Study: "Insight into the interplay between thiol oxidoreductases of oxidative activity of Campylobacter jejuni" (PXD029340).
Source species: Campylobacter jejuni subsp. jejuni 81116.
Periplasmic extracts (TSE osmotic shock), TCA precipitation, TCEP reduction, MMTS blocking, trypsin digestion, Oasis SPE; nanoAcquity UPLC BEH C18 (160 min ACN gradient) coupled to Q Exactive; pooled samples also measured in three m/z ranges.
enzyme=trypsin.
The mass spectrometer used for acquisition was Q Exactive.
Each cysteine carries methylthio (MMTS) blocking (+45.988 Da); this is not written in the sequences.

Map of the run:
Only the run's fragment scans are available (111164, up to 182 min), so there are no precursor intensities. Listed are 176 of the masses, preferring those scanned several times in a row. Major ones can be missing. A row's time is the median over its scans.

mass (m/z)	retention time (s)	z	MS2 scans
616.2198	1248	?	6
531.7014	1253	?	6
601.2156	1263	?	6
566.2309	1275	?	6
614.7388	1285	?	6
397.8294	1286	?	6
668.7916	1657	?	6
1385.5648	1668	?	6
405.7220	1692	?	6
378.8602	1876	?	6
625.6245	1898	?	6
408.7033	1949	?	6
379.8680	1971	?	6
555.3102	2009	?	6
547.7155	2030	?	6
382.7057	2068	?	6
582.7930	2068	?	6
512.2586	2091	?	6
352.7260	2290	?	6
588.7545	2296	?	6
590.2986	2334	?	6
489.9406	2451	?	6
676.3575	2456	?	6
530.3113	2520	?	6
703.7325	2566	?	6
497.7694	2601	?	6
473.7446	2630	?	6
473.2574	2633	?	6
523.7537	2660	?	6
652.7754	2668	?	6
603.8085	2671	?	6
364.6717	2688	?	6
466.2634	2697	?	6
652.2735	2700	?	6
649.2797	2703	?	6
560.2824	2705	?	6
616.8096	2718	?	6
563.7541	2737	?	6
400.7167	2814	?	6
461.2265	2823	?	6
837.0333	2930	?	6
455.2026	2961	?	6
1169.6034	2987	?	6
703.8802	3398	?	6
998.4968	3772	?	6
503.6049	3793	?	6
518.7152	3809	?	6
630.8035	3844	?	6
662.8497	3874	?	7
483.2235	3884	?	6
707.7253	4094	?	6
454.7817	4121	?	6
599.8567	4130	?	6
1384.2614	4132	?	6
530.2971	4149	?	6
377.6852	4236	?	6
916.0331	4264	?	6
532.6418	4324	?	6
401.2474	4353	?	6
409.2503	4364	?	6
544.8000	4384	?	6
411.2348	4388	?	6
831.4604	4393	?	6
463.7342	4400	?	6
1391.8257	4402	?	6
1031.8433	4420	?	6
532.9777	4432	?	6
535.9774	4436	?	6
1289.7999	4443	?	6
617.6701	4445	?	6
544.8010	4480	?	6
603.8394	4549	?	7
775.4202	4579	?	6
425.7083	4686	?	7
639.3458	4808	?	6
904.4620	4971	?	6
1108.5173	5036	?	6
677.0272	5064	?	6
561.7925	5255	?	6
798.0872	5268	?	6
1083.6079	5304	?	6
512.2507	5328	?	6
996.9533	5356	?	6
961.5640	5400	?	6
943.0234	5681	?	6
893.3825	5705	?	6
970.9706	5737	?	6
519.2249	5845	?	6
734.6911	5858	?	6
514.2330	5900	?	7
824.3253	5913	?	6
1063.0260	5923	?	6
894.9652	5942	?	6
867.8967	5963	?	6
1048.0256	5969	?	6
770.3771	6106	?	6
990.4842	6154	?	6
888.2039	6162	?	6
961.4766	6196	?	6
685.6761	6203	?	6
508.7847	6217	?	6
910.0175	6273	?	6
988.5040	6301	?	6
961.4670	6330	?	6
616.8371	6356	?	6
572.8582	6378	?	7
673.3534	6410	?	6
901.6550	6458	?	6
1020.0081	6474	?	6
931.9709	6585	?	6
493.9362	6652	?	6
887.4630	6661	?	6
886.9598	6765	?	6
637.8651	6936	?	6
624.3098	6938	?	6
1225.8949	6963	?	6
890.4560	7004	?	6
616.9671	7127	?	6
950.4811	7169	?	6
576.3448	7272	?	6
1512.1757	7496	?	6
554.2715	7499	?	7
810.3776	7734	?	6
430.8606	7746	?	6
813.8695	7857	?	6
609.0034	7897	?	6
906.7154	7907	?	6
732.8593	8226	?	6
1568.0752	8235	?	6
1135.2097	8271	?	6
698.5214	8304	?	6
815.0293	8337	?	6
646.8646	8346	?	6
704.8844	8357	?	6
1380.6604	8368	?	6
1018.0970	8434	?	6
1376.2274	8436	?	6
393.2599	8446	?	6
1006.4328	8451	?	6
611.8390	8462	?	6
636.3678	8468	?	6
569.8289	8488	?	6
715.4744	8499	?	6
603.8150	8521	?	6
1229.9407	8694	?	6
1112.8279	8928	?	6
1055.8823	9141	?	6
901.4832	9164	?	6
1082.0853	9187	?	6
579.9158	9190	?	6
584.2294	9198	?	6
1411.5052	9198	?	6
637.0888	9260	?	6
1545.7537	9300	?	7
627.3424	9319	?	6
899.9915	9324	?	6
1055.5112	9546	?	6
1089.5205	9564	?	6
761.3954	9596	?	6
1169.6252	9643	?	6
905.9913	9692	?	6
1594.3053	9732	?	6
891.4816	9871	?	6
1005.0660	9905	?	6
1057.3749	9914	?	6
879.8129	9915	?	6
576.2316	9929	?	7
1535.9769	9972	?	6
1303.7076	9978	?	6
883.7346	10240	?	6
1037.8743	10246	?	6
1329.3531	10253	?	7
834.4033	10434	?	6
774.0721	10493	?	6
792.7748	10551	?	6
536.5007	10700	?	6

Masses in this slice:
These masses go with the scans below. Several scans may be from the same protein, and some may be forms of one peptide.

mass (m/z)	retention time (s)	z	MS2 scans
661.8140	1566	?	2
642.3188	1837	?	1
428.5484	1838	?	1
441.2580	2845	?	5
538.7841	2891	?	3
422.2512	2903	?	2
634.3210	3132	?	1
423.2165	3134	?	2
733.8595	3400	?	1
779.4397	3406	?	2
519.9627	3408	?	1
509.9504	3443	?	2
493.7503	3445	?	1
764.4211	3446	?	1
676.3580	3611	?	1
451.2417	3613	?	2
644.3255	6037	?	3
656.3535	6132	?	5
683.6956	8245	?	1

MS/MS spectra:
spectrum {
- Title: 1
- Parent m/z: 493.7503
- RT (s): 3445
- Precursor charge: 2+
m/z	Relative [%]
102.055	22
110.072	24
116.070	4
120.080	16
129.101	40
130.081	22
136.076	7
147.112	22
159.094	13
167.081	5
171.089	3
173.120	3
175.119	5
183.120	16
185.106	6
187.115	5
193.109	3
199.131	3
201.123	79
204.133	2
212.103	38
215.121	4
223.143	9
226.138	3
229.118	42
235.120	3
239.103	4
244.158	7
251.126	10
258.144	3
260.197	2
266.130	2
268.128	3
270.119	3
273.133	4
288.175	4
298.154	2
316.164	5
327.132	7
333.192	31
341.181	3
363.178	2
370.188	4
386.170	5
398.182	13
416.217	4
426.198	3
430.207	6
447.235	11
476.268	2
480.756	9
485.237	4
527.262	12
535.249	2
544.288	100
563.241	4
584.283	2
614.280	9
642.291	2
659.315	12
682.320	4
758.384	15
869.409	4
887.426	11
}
Annotation: y1 147.112, y2 333.192, y3 447.235, y4 544.288, y5 659.315, y6 758.384, y7 887.426, b2 229.118, y1-H2O 129.101, y2-NH3 316.164, y3-NH3 430.207, y4-NH3 527.262, y5-NH3 642.291, y7-H2O 869.409, a2 201.123, p-NH3²⁺ 485.237, int PN 212.103, int DPN 327.132, int PNW 398.182, int VDPN 426.198, immonium E 102.055, immonium W 159.094
Best match: VEVDPNWK [near certain, 99%]
From: Pyruvate:ferredoxin (Flavodoxin) oxidoreductase (nifJ, A0A5T0NAI3)

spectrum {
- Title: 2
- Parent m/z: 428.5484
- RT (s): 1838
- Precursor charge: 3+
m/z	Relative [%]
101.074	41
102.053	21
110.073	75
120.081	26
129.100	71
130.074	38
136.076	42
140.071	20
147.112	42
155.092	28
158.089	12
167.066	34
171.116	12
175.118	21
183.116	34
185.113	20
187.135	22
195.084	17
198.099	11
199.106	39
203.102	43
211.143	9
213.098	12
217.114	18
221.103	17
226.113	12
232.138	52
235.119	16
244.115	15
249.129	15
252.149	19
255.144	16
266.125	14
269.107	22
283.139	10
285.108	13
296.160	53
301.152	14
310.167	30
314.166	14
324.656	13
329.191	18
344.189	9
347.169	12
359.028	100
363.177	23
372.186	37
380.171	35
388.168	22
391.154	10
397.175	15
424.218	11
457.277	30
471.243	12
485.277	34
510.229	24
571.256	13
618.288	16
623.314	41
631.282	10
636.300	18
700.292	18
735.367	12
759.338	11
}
Annotation: y1 147.112, y3 424.218, y4 571.256, y5 700.292, b3 301.152, b4 372.186, b5 485.277, y5-CH4SO 636.300, y6-CH4SO 735.367, b3-H2O 283.139, a4 344.189, a5 457.277, immonium Y 136.076
Best match: KGDAIVEM(+15.99)NYK [very likely, 90%]
From: Pyruvate:ferredoxin (Flavodoxin) oxidoreductase (nifJ, A0A5T0NAI3)

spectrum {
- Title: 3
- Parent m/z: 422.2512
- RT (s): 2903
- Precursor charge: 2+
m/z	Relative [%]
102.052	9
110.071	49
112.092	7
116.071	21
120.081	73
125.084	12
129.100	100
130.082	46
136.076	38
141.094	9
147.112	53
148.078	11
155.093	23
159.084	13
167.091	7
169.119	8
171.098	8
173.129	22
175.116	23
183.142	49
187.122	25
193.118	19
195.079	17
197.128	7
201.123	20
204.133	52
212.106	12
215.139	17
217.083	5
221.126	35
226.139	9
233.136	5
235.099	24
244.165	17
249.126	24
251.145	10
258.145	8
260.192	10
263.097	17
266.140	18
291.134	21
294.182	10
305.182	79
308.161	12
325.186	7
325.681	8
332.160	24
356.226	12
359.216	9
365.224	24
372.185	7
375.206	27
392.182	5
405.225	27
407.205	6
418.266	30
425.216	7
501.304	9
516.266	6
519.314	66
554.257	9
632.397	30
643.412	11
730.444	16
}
Annotation: y1 147.112, y2 204.133, y3 305.182, y4 418.266, y5 519.314, y6 632.397, y7²⁺ 365.224, b2 212.106, b3 325.186, y1-H2O 129.100, y4-NH3²⁺ 201.123, y5-H2O 501.304, y7-H2O²⁺ 356.226, b2-NH3 195.079, b3-NH3 308.161
Best match: NPLTLTGK [near certain, 99%]
From: Pyruvate:ferredoxin (Flavodoxin) oxidoreductase (nifJ, A0A5T0NAI3)

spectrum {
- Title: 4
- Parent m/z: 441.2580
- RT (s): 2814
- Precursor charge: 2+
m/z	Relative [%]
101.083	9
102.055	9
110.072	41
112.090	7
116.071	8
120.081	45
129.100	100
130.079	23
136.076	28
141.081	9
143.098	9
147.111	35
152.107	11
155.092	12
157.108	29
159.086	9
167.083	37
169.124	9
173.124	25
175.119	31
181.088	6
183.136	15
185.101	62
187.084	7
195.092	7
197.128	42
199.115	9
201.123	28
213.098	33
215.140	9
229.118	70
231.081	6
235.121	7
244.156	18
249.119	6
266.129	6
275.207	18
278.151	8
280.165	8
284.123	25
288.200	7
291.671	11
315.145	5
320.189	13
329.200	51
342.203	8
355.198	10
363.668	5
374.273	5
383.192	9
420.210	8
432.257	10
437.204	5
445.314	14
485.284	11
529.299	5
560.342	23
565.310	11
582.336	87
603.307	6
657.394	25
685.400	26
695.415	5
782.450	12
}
Annotation: y1 147.111, y2 275.207, y3 374.273, y4 445.314, y5 560.342, y6 657.394, y6²⁺ 329.200, b4 437.204, a2 197.128, p-H2O²⁺ 432.257
Best match: (-17.03)-QLPDAVKK [near certain, 99%]
From: Pyruvate:ferredoxin (Flavodoxin) oxidoreductase (nifJ, A0A5T0NAI3)

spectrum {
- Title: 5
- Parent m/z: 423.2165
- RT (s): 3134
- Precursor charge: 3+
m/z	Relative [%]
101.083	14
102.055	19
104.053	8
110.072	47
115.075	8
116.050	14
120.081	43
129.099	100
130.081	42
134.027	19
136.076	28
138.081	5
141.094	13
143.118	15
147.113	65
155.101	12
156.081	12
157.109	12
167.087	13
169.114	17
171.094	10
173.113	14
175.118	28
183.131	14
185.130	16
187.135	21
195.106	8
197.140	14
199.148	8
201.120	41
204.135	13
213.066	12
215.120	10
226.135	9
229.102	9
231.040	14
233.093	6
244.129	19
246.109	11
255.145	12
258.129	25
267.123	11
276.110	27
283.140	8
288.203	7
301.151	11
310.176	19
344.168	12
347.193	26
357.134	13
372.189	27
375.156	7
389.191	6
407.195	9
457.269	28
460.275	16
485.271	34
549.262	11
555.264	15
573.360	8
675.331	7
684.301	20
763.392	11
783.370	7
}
Relative to scan 2, this peptide measures about 16.00 Da lighter. Shared peaks include that scan's b3, b4, b5 and y1. Shifted by that mass: scan 2's y4 to 555.264, y5 to 684.301.
Annotation: y1 147.113, y2 310.176, y4 555.264, y5 684.301, y6 783.370, b3 301.151, b4 372.189, b5 485.271, y3-NH3 407.195, b3-H2O 283.140, immonium E 102.055, immonium M 104.053, immonium Y 136.076
Best match: KGDAIVEMNYK [near certain, 99%]
From: Pyruvate:ferredoxin (Flavodoxin) oxidoreductase (nifJ, A0A5T0NAI3)

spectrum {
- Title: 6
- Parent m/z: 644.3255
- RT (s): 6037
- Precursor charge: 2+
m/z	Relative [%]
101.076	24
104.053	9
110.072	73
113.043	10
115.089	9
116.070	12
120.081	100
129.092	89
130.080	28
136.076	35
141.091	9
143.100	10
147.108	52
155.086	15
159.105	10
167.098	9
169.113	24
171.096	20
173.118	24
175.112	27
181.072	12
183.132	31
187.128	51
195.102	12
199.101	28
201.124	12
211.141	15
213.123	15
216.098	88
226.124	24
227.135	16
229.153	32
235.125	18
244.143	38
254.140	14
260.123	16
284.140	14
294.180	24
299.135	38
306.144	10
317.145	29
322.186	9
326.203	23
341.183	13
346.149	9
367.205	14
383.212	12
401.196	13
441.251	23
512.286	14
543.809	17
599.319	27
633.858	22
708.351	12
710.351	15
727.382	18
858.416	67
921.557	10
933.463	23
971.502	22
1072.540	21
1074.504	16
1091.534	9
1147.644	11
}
Annotation: y2 294.180, y3 441.251, y4 512.286, y5 599.319, y6 727.382, y7 858.416, y8 971.502, y9 1072.540, b2 216.098, b3 317.145, y6-NH3 710.351, b3-H2O 299.135, int SAF 306.144, immonium M 104.053, immonium F 120.081
Best match: TNTIMQSAFFK [near certain, 99%]
From: Pyruvate:ferredoxin (Flavodoxin) oxidoreductase (nifJ, A0A5T0NAI3)

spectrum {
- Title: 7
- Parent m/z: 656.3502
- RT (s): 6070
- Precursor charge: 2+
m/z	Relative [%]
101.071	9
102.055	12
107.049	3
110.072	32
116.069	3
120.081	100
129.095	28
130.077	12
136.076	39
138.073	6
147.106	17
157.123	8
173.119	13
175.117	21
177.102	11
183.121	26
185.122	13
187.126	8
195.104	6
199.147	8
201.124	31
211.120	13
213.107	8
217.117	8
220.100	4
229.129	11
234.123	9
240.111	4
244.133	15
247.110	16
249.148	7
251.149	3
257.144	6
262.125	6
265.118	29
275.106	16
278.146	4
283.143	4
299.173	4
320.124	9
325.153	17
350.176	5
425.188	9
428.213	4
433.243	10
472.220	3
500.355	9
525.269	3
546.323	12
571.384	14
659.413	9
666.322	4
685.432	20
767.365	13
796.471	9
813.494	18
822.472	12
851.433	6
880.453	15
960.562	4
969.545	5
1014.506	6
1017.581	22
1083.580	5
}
Annotation: y4 433.243, y5 546.323, y6 659.413, y7 822.472, y8 969.545, y9 1083.580, b3-H2O 325.153, b4-H2O 472.220, a1 102.055, a2 201.124, int INA 299.173, immonium F 120.081, immonium Y 136.076
Best match: EVNFYIINATK [near certain, 99%]
From: Pyruvate:ferredoxin (Flavodoxin) oxidoreductase (nifJ, A0A5T0NAI3)

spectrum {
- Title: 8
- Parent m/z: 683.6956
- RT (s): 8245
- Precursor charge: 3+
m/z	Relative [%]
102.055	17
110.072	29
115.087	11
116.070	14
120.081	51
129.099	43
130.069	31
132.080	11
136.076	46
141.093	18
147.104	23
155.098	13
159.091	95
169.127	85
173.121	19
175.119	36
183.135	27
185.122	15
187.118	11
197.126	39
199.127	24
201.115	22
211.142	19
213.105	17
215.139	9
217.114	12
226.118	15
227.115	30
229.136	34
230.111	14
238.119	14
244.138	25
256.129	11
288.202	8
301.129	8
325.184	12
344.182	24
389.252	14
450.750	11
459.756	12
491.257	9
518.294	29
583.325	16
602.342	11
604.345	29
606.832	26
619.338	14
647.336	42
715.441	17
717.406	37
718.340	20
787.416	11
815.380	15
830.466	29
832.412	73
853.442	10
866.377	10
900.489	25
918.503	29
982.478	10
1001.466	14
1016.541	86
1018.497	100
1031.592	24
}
Annotation: y1 175.119, y2 288.202, y3 389.252, y4 518.294, y5 647.336, y7 832.412, y8 1018.497, y14²⁺ 853.442, b5 491.257, b6 604.345, b9 918.503, b9²⁺ 459.756, b10 1031.592, y8-NH3 1001.466, b3-NH3 226.118, b9-H2O 900.489, b9-H2O²⁺ 450.750, int ETI 344.182, immonium E 102.055, immonium F 120.081, immonium W 159.091
Best match: KGGTFLLNSIWNAEETIR [near certain, 99%]
From: Pyruvate:ferredoxin (Flavodoxin) oxidoreductase (nifJ, A0A5T0NAI3)

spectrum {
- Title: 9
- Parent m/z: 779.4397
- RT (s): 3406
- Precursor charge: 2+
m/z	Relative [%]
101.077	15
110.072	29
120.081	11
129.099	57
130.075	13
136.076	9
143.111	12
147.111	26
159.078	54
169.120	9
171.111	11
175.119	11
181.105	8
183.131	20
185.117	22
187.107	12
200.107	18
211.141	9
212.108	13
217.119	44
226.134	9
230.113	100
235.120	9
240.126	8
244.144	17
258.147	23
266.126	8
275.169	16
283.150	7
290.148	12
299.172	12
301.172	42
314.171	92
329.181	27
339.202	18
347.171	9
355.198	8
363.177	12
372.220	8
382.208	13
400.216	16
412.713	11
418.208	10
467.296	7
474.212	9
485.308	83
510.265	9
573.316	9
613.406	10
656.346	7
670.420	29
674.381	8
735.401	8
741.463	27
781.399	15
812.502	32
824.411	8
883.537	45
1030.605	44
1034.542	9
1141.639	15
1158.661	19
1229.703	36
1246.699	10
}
Annotation: y1 147.111, y2 275.169, y4 485.308, y5 613.406, y6 670.420, y7 741.463, y8 812.502, y9 883.537, y10 1030.605, y11 1158.661, y12 1229.703, b2 159.078, b3 230.113, b4 329.181, b5 400.216, y2-NH3 258.147, y4-H2O 467.296, y11-NH3 1141.639, b5-H2O 382.208, b6-H2O 510.265, int FAA 290.148, int VAQ 299.172, int PIQ 339.202, int AQF 347.171, int AQFA 418.208, immonium F 120.081
Best match: TGAVAQFAAAGKPIQK [near certain, 99%]
From: Pyruvate:ferredoxin (Flavodoxin) oxidoreductase (nifJ, A0A5T0NAI3)

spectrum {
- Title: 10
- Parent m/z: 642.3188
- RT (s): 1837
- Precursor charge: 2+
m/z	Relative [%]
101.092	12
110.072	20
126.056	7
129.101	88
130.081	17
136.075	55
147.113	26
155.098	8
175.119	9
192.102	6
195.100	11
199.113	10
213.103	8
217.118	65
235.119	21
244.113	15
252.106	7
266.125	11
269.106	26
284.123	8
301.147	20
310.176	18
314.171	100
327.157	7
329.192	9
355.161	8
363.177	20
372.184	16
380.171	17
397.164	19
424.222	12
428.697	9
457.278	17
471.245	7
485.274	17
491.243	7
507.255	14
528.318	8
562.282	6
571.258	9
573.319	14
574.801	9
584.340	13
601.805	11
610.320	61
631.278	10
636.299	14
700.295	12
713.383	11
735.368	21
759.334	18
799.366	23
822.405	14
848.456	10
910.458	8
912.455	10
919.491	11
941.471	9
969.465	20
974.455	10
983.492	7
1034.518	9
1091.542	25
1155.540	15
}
The same neutral mass as scan 2, in a different charge state and at about the same time. The peaks in common include that scan's b3, b4, b5, y1, y3, y4 and y5.
Annotation: y1 147.113, y2 310.176, y3 424.222, y4 571.258, y5 700.295, y6 799.366, y7 912.455, y8 983.492, y10 1155.540, b3 301.147, b4 372.184, b5 485.274, b6 584.340, b7 713.383, b9 974.455, y1-H2O 129.101, y4-CH4SO 507.255, y5-CH4SO 636.299, y6-CH4SO 735.368, y7-CH4SO 848.456, y8-CH4SO 919.491, y9-CH4SO 1034.518, y10-CH4SO 1091.542, b3-NH3 284.123, b4-NH3 355.161, b9-CH4SO 910.458, a5 457.278, p-CH4SO²⁺ 610.320, immonium Y 136.075
Best match: KGDAIVEM(+15.99)NYK [near certain, 99%]
From: Pyruvate:ferredoxin (Flavodoxin) oxidoreductase (nifJ, A0A5T0NAI3)

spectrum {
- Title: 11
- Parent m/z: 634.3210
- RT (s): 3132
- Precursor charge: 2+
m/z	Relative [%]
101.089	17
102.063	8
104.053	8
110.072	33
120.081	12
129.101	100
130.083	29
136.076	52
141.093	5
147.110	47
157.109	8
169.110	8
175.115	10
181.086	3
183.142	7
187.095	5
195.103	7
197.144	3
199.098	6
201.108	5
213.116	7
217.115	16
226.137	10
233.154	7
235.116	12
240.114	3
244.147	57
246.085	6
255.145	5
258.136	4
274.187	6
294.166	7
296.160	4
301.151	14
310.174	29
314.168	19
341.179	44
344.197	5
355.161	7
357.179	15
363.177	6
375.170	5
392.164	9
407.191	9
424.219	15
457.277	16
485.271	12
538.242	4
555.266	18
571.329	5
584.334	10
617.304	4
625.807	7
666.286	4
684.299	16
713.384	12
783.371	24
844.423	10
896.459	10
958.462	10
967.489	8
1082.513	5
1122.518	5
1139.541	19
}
The same neutral mass as scan 5, in a different charge state and at about the same time. Recurring here: scan 5's b3, b5, y2, y4, y5 and y6.
Annotation: y2 310.174, y3 424.219, y4 555.266, y5 684.299, y6 783.371, y7 896.459, y8 967.489, y9 1082.513, y10 1139.541, b3 301.151, b5 485.271, b6 584.334, b7 713.384, b8 844.423, b9 958.462, y1-H2O 129.101, y3-NH3 407.191, y5-H2O 666.286, y10-NH3 1122.518, b4-NH3 355.161, a5 457.277, p-NH3²⁺ 625.807, int GDAI 357.179, immonium M 104.053, immonium Y 136.076
Best match: KGDAIVEMNYK [near certain, 99%]
From: Pyruvate:ferredoxin (Flavodoxin) oxidoreductase (nifJ, A0A5T0NAI3)

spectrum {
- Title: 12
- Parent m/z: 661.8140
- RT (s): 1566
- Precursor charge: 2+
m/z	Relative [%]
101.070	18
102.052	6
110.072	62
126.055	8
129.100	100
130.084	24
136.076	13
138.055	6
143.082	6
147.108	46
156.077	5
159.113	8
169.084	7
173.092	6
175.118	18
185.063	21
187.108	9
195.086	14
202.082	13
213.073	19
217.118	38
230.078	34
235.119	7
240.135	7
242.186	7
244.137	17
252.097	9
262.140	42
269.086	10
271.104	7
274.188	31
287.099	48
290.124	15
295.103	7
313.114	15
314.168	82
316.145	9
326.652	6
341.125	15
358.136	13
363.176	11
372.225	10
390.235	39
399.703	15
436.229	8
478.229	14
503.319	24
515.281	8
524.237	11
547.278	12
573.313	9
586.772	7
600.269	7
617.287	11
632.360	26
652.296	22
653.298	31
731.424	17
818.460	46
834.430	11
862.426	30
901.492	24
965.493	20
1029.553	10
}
Annotation: y2 262.140, y3 390.235, y4 503.319, y5 632.360, y6 731.424, y7 818.460, y8 965.493, y10²⁺ 547.278, b2 230.078, b3 287.099, b4 358.136, y1-NH3 130.084, y3-H2O 372.225, y8-CH4SO 901.492, y10-CH4SO 1029.553, y10-CH4SO²⁺ 515.281, b3-H2O 269.086, a2 202.082, p-NH3²⁺ 653.298
Best match: DNGAM(+15.99)SVEIKDK [near certain, 99%]
From: Pyruvate:ferredoxin (Flavodoxin) oxidoreductase (nifJ, A0A5T0NAI3)

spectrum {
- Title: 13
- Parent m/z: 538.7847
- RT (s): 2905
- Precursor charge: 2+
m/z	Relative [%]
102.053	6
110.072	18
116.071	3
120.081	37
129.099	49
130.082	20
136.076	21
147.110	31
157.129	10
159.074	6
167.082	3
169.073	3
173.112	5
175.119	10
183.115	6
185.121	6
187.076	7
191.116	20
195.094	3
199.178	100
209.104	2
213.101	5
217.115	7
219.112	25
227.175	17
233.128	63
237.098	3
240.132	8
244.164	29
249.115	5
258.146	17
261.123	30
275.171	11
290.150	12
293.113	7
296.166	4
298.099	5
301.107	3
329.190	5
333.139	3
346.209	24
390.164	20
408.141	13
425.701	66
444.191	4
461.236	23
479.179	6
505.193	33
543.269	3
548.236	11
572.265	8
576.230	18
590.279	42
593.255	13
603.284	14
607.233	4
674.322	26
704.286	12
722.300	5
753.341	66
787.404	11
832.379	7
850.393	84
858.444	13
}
Annotation: y1 147.110, y2 275.171, y3 346.209, y4 461.236, y5 590.279, y6 753.341, y7 850.393, y7²⁺ 425.701, b2 227.175, y2-NH3 258.146, y5-H2O 572.265, y7-H2O 832.379, a2 199.178, int PY-CO 233.128, int PY 261.123, int YE 293.113, int PYE 390.164, int YED 408.141, int YEDA 479.179, int PYED 505.193, int PYEDA 576.230, int PYEDAQ 704.286, immonium Y 136.076
Best match: IIPYEDAQK [near certain, 99%]
From: Pyruvate:ferredoxin (Flavodoxin) oxidoreductase (nifJ, A0A5T0NAI3)

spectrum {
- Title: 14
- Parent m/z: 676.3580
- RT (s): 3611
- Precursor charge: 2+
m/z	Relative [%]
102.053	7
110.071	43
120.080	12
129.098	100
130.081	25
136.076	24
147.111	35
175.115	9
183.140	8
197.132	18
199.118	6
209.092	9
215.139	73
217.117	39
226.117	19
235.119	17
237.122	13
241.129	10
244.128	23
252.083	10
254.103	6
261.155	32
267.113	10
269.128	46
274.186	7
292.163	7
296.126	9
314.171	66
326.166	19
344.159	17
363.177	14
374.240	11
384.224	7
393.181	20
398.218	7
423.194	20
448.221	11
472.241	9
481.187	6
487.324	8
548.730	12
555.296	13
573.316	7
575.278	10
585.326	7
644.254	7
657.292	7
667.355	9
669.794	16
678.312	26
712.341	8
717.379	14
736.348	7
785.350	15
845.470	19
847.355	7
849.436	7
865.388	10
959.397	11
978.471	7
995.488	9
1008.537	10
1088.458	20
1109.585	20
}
Annotation: y1 147.111, y2 261.155, y3 374.240, y4 487.324, y6 717.379, y7 845.470, y8 1008.537, y9 1109.585, y9²⁺ 555.296, b7 865.388, b8 978.471, y2-NH3 244.128, y5-NH3 585.326, b3-H2O 326.166, a2 215.139, p-H2O²⁺ 667.355, int KDDI 472.241, immonium Y 136.076
Best match: EITYKDDILNK [near certain, 99%]
From: Pyruvate:ferredoxin (Flavodoxin) oxidoreductase (nifJ, A0A5T0NAI3)

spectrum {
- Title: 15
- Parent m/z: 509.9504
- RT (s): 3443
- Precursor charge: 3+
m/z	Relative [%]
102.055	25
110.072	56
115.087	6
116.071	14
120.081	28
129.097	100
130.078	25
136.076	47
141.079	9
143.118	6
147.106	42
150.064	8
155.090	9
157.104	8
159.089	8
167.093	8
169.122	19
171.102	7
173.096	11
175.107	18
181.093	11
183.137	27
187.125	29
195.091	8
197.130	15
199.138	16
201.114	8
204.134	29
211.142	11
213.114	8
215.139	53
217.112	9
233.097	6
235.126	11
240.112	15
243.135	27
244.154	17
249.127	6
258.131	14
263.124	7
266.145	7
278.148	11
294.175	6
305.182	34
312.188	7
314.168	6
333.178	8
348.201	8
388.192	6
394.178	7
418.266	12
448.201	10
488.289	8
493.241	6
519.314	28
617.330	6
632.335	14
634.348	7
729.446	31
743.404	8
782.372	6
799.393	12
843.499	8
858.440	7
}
Compared with scan 3, the neutral mass is about 684.34 Da heavier. The peaks in common include scan 3's y2, y3, y4 and y5.
Annotation: y2 204.134, y3 305.182, y4 418.266, y5 519.314, y7 729.446, y8 843.499, b2 243.135, b7 799.393, y12-H2O²⁺ 634.348, b7-NH3 782.372, a2 215.139, immonium E 102.055
Best match: LEEQGKNPLTLTGK [near certain, 99%]
From: Pyruvate:ferredoxin (Flavodoxin) oxidoreductase (nifJ, A0A5T0NAI3)

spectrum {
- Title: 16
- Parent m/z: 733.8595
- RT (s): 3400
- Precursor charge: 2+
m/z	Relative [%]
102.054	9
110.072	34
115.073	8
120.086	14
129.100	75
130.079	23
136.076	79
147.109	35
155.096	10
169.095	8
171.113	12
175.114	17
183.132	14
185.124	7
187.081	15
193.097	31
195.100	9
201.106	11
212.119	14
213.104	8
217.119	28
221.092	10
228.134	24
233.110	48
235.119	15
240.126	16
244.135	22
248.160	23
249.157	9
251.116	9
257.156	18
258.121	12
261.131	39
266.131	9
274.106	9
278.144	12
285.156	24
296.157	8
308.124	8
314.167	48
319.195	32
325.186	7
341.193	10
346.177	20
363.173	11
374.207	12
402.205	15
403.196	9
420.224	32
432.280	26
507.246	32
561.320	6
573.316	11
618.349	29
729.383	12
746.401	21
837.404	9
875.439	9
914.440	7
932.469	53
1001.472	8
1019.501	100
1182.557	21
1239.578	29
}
Annotation: y2 248.160, y3 319.195, y4 432.280, y5 561.320, y6 618.349, y7 746.401, y8 875.439, y9 932.469, y10 1019.501, y11 1182.557, y12 1239.578, b3 228.134, b4 285.156, y7-NH3 729.383, y9-H2O 914.440, y10-H2O 1001.472, int GYS 308.124, int ELA 314.167, immonium E 102.054, immonium Y 136.076
Best match: GGLGYSGEQGELATK [near certain, 99%]
From: Pyruvate:ferredoxin (Flavodoxin) oxidoreductase (nifJ, A0A5T0NAI3)

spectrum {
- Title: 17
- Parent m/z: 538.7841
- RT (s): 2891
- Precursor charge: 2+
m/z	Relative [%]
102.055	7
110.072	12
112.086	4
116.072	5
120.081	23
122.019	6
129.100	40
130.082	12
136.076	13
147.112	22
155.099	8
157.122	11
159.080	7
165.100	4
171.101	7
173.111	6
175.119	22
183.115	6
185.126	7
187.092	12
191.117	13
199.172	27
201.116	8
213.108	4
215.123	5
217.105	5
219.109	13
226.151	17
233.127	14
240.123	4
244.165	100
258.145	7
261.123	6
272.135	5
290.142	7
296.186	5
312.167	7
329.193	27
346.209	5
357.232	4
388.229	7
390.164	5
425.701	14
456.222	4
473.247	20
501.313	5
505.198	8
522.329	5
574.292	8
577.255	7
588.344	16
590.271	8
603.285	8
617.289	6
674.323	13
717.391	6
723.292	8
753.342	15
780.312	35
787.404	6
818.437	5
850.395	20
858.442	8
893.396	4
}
Same precursor as scan 13 and at about the same time. Recurring here: scan 13's y1, y3, y6, y7 and y7²⁺.
Annotation: y1 147.112, y3 346.209, y6 753.342, y7 850.395, y7²⁺ 425.701, y2-NH3 258.145, immonium E 102.055, immonium Y 136.076
Best match: IIPYEDAQK [very likely, 90%]
From: Pyruvate:ferredoxin (Flavodoxin) oxidoreductase (nifJ, A0A5T0NAI3)

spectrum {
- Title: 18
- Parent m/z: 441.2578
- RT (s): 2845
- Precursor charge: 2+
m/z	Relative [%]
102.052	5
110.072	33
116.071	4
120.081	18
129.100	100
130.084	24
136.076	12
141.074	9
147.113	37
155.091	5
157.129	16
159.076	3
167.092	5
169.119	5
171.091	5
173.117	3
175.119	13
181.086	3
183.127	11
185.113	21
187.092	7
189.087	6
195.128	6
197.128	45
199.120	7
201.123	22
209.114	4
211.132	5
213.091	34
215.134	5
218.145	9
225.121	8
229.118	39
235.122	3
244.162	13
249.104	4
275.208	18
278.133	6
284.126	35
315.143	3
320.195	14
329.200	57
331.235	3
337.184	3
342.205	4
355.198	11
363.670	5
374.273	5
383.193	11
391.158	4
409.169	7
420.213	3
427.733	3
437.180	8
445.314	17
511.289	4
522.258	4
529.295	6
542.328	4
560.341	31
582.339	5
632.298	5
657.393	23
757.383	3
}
Same precursor as scan 4. Shared peaks include that scan's y1, y2, y3, y4, y5, y6 and y6²⁺.
Annotation: y1 147.113, y2 275.208, y3 374.273, y4 445.314, y5 560.341, y6 657.393, y6²⁺ 329.200, b2 225.121, y5-H2O 542.328, y6-H2O²⁺ 320.195, a2 197.128, int PDA 284.126, int PDAV 383.193, int PDAVK 511.289
Best match: (-17.03)-QLPDAVKK [near certain, 99%]
From: Pyruvate:ferredoxin (Flavodoxin) oxidoreductase (nifJ, A0A5T0NAI3)

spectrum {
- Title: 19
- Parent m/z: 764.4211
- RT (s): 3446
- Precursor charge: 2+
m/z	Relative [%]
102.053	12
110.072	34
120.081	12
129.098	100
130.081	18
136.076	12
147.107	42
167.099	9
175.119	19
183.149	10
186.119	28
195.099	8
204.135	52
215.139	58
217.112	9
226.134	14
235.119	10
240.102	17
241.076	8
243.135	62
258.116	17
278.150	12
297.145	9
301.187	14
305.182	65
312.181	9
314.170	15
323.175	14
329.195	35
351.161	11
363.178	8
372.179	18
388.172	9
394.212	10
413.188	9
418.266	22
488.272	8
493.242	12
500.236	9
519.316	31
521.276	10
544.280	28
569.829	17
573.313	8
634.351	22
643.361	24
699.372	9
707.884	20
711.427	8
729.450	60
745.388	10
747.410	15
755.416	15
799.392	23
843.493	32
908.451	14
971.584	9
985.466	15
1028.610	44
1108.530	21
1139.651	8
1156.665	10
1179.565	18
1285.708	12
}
Same neutral mass as scan 15, in a different charge state and at about the same time. The peaks in common include that scan's b2, b7, y2, y3, y4, y5, y7 and y8.
Annotation: y2 204.135, y3 305.182, y4 418.266, y5 519.316, y7 729.450, y8 843.493, y9 971.584, y10 1028.610, y11 1156.665, y12 1285.708, y12²⁺ 643.361, y13²⁺ 707.884, b2 243.135, b3 372.179, b4 500.236, b7 799.392, y7-H2O 711.427, y11-NH3 1139.651, y11-H2O²⁺ 569.829, y12-H2O²⁺ 634.351, y13-NH3²⁺ 699.372, a2 215.139, p-H2O²⁺ 755.416, immonium E 102.053
Best match: LEEQGKNPLTLTGK [near certain, 99%]
From: Pyruvate:ferredoxin (Flavodoxin) oxidoreductase (nifJ, A0A5T0NAI3)
Further peaks fit a co-eluting peptide: VGGHAAEYGAEALER, charge 2, m/z 765.37; its peaks: y1 175.119, y7 745.388, y8 908.451, y10 1108.530, y11 1179.565

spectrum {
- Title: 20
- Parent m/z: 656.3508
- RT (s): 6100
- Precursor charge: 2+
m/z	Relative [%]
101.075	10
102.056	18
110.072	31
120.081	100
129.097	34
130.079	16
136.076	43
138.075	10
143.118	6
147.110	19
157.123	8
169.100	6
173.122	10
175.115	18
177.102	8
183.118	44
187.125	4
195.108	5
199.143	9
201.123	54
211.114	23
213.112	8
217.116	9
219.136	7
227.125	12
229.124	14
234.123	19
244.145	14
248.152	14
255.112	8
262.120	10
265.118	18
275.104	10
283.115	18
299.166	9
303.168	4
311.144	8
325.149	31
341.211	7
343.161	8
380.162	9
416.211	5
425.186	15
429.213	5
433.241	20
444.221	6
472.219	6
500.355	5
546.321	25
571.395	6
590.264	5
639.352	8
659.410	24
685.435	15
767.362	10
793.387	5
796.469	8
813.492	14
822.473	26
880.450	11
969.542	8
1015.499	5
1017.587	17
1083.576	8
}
The same precursor as scan 7. Shared peaks include scan 7's y4, y5, y6, y7, y8 and y9.
Annotation: y4 433.241, y5 546.321, y6 659.410, y7 822.473, y8 969.542, y9 1083.576, b3 343.161, y4-NH3 416.211, b3-H2O 325.149, b4-H2O 472.219, a1 102.056, a2 201.123, immonium F 120.081, immonium Y 136.076
Best match: EVNFYIINATK [near certain, 99%]
From: Pyruvate:ferredoxin (Flavodoxin) oxidoreductase (nifJ, A0A5T0NAI3)

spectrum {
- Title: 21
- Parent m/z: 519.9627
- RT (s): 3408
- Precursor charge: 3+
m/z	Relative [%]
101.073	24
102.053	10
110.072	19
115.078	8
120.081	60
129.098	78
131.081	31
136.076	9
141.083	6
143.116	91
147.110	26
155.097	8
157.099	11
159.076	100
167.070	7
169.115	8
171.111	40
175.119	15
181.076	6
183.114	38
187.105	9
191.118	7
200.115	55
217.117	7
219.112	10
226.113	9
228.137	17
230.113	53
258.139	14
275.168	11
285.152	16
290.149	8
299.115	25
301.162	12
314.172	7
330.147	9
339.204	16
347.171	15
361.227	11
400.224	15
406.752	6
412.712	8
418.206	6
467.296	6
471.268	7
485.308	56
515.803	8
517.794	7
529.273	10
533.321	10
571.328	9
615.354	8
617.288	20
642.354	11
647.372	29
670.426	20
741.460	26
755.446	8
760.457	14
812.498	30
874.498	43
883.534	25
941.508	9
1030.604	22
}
The same neutral mass as scan 9, at another charge and at about the same time. Shared peaks include scan 9's y1, y2, y4, y6, y7, y8, y9 and y10.
Annotation: y1 147.110, y2 275.168, y4 485.308, y6 670.426, y7 741.460, y8 812.498, y8²⁺ 406.752, y9 883.534, y10 1030.604, y10²⁺ 515.803, y12²⁺ 615.354, b2 159.076, b3 230.113, b5 400.224, b14²⁺ 642.354, y4-H2O 467.296, y11-NH3²⁺ 571.328, a2 131.081, int FAA 290.149, int PIQ 339.204, int AQF 347.171, int AQFA 418.206, immonium F 120.081
Best match: TGAVAQFAAAGKPIQK [near certain, 99%]
From: Pyruvate:ferredoxin (Flavodoxin) oxidoreductase (nifJ, A0A5T0NAI3)

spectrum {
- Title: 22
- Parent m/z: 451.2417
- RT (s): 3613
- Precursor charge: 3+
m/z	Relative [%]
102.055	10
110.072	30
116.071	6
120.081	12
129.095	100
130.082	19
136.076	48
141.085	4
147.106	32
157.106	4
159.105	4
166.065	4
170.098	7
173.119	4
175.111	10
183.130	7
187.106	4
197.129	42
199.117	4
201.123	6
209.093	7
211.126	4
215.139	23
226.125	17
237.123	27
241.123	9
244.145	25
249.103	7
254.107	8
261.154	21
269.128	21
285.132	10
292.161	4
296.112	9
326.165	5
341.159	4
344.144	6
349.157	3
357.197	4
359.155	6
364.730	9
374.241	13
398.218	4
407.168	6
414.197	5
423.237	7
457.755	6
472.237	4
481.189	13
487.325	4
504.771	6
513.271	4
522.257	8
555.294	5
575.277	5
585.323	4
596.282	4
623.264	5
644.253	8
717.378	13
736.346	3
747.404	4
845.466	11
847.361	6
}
Same neutral mass as scan 14, in a different charge state and at about the same time. Recurring here: scan 14's y2, y3, y4, y6, y7 and y9²⁺.
Annotation: y2 261.154, y3 374.241, y4 487.325, y6 717.378, y7 845.466, y7²⁺ 423.237, y8²⁺ 504.771, y9²⁺ 555.294, y5-NH3 585.323, b3-H2O 326.165, a1 102.055, a2 215.139, int DDI 344.144, int KDD 359.155, int KDDI 472.237, immonium Y 136.076
Best match: EITYKDDILNK [near certain, 99%]
From: Pyruvate:ferredoxin (Flavodoxin) oxidoreductase (nifJ, A0A5T0NAI3)

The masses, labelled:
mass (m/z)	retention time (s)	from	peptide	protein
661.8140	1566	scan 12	DNGAM(+15.99)SVEIKDK	nifJ
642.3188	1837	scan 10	KGDAIVEM(+15.99)NYK	nifJ
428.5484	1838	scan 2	KGDAIVEM(+15.99)NYK	nifJ
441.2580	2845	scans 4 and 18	(-17.03)-QLPDAVKK	nifJ
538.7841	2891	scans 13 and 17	IIPYEDAQK	nifJ
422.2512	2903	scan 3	NPLTLTGK	nifJ
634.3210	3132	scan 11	KGDAIVEMNYK	nifJ
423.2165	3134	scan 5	KGDAIVEMNYK	nifJ
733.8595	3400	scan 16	GGLGYSGEQGELATK	nifJ
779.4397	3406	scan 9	TGAVAQFAAAGKPIQK	nifJ
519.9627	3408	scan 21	TGAVAQFAAAGKPIQK	nifJ
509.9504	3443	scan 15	LEEQGKNPLTLTGK	nifJ
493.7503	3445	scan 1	VEVDPNWK	nifJ
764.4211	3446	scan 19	LEEQGKNPLTLTGK	nifJ
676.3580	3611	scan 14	EITYKDDILNK	nifJ
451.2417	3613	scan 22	EITYKDDILNK	nifJ
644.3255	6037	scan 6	TNTIMQSAFFK	nifJ
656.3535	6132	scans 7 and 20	EVNFYIINATK	nifJ
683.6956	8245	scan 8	KGGTFLLNSIWNAEETIR	nifJ

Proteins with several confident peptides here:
- Scans 1, 2, 3, 4, 5, 6, 7, 8, 9, 10, 11, 12, 13, 14, 15, 16, 17, 18, 19, 20, 21 and 22: 13 peptides of Pyruvate:ferredoxin (Flavodoxin) oxidoreductase (nifJ, A0A5T0NAI3). These scans cover residues 505-530, 536-546, 557-567, 571-579, 592-602, 614-621, 790-800, 925-936, 1015-1030, 1086-1100 and 1113-1126 of its 1186 residues.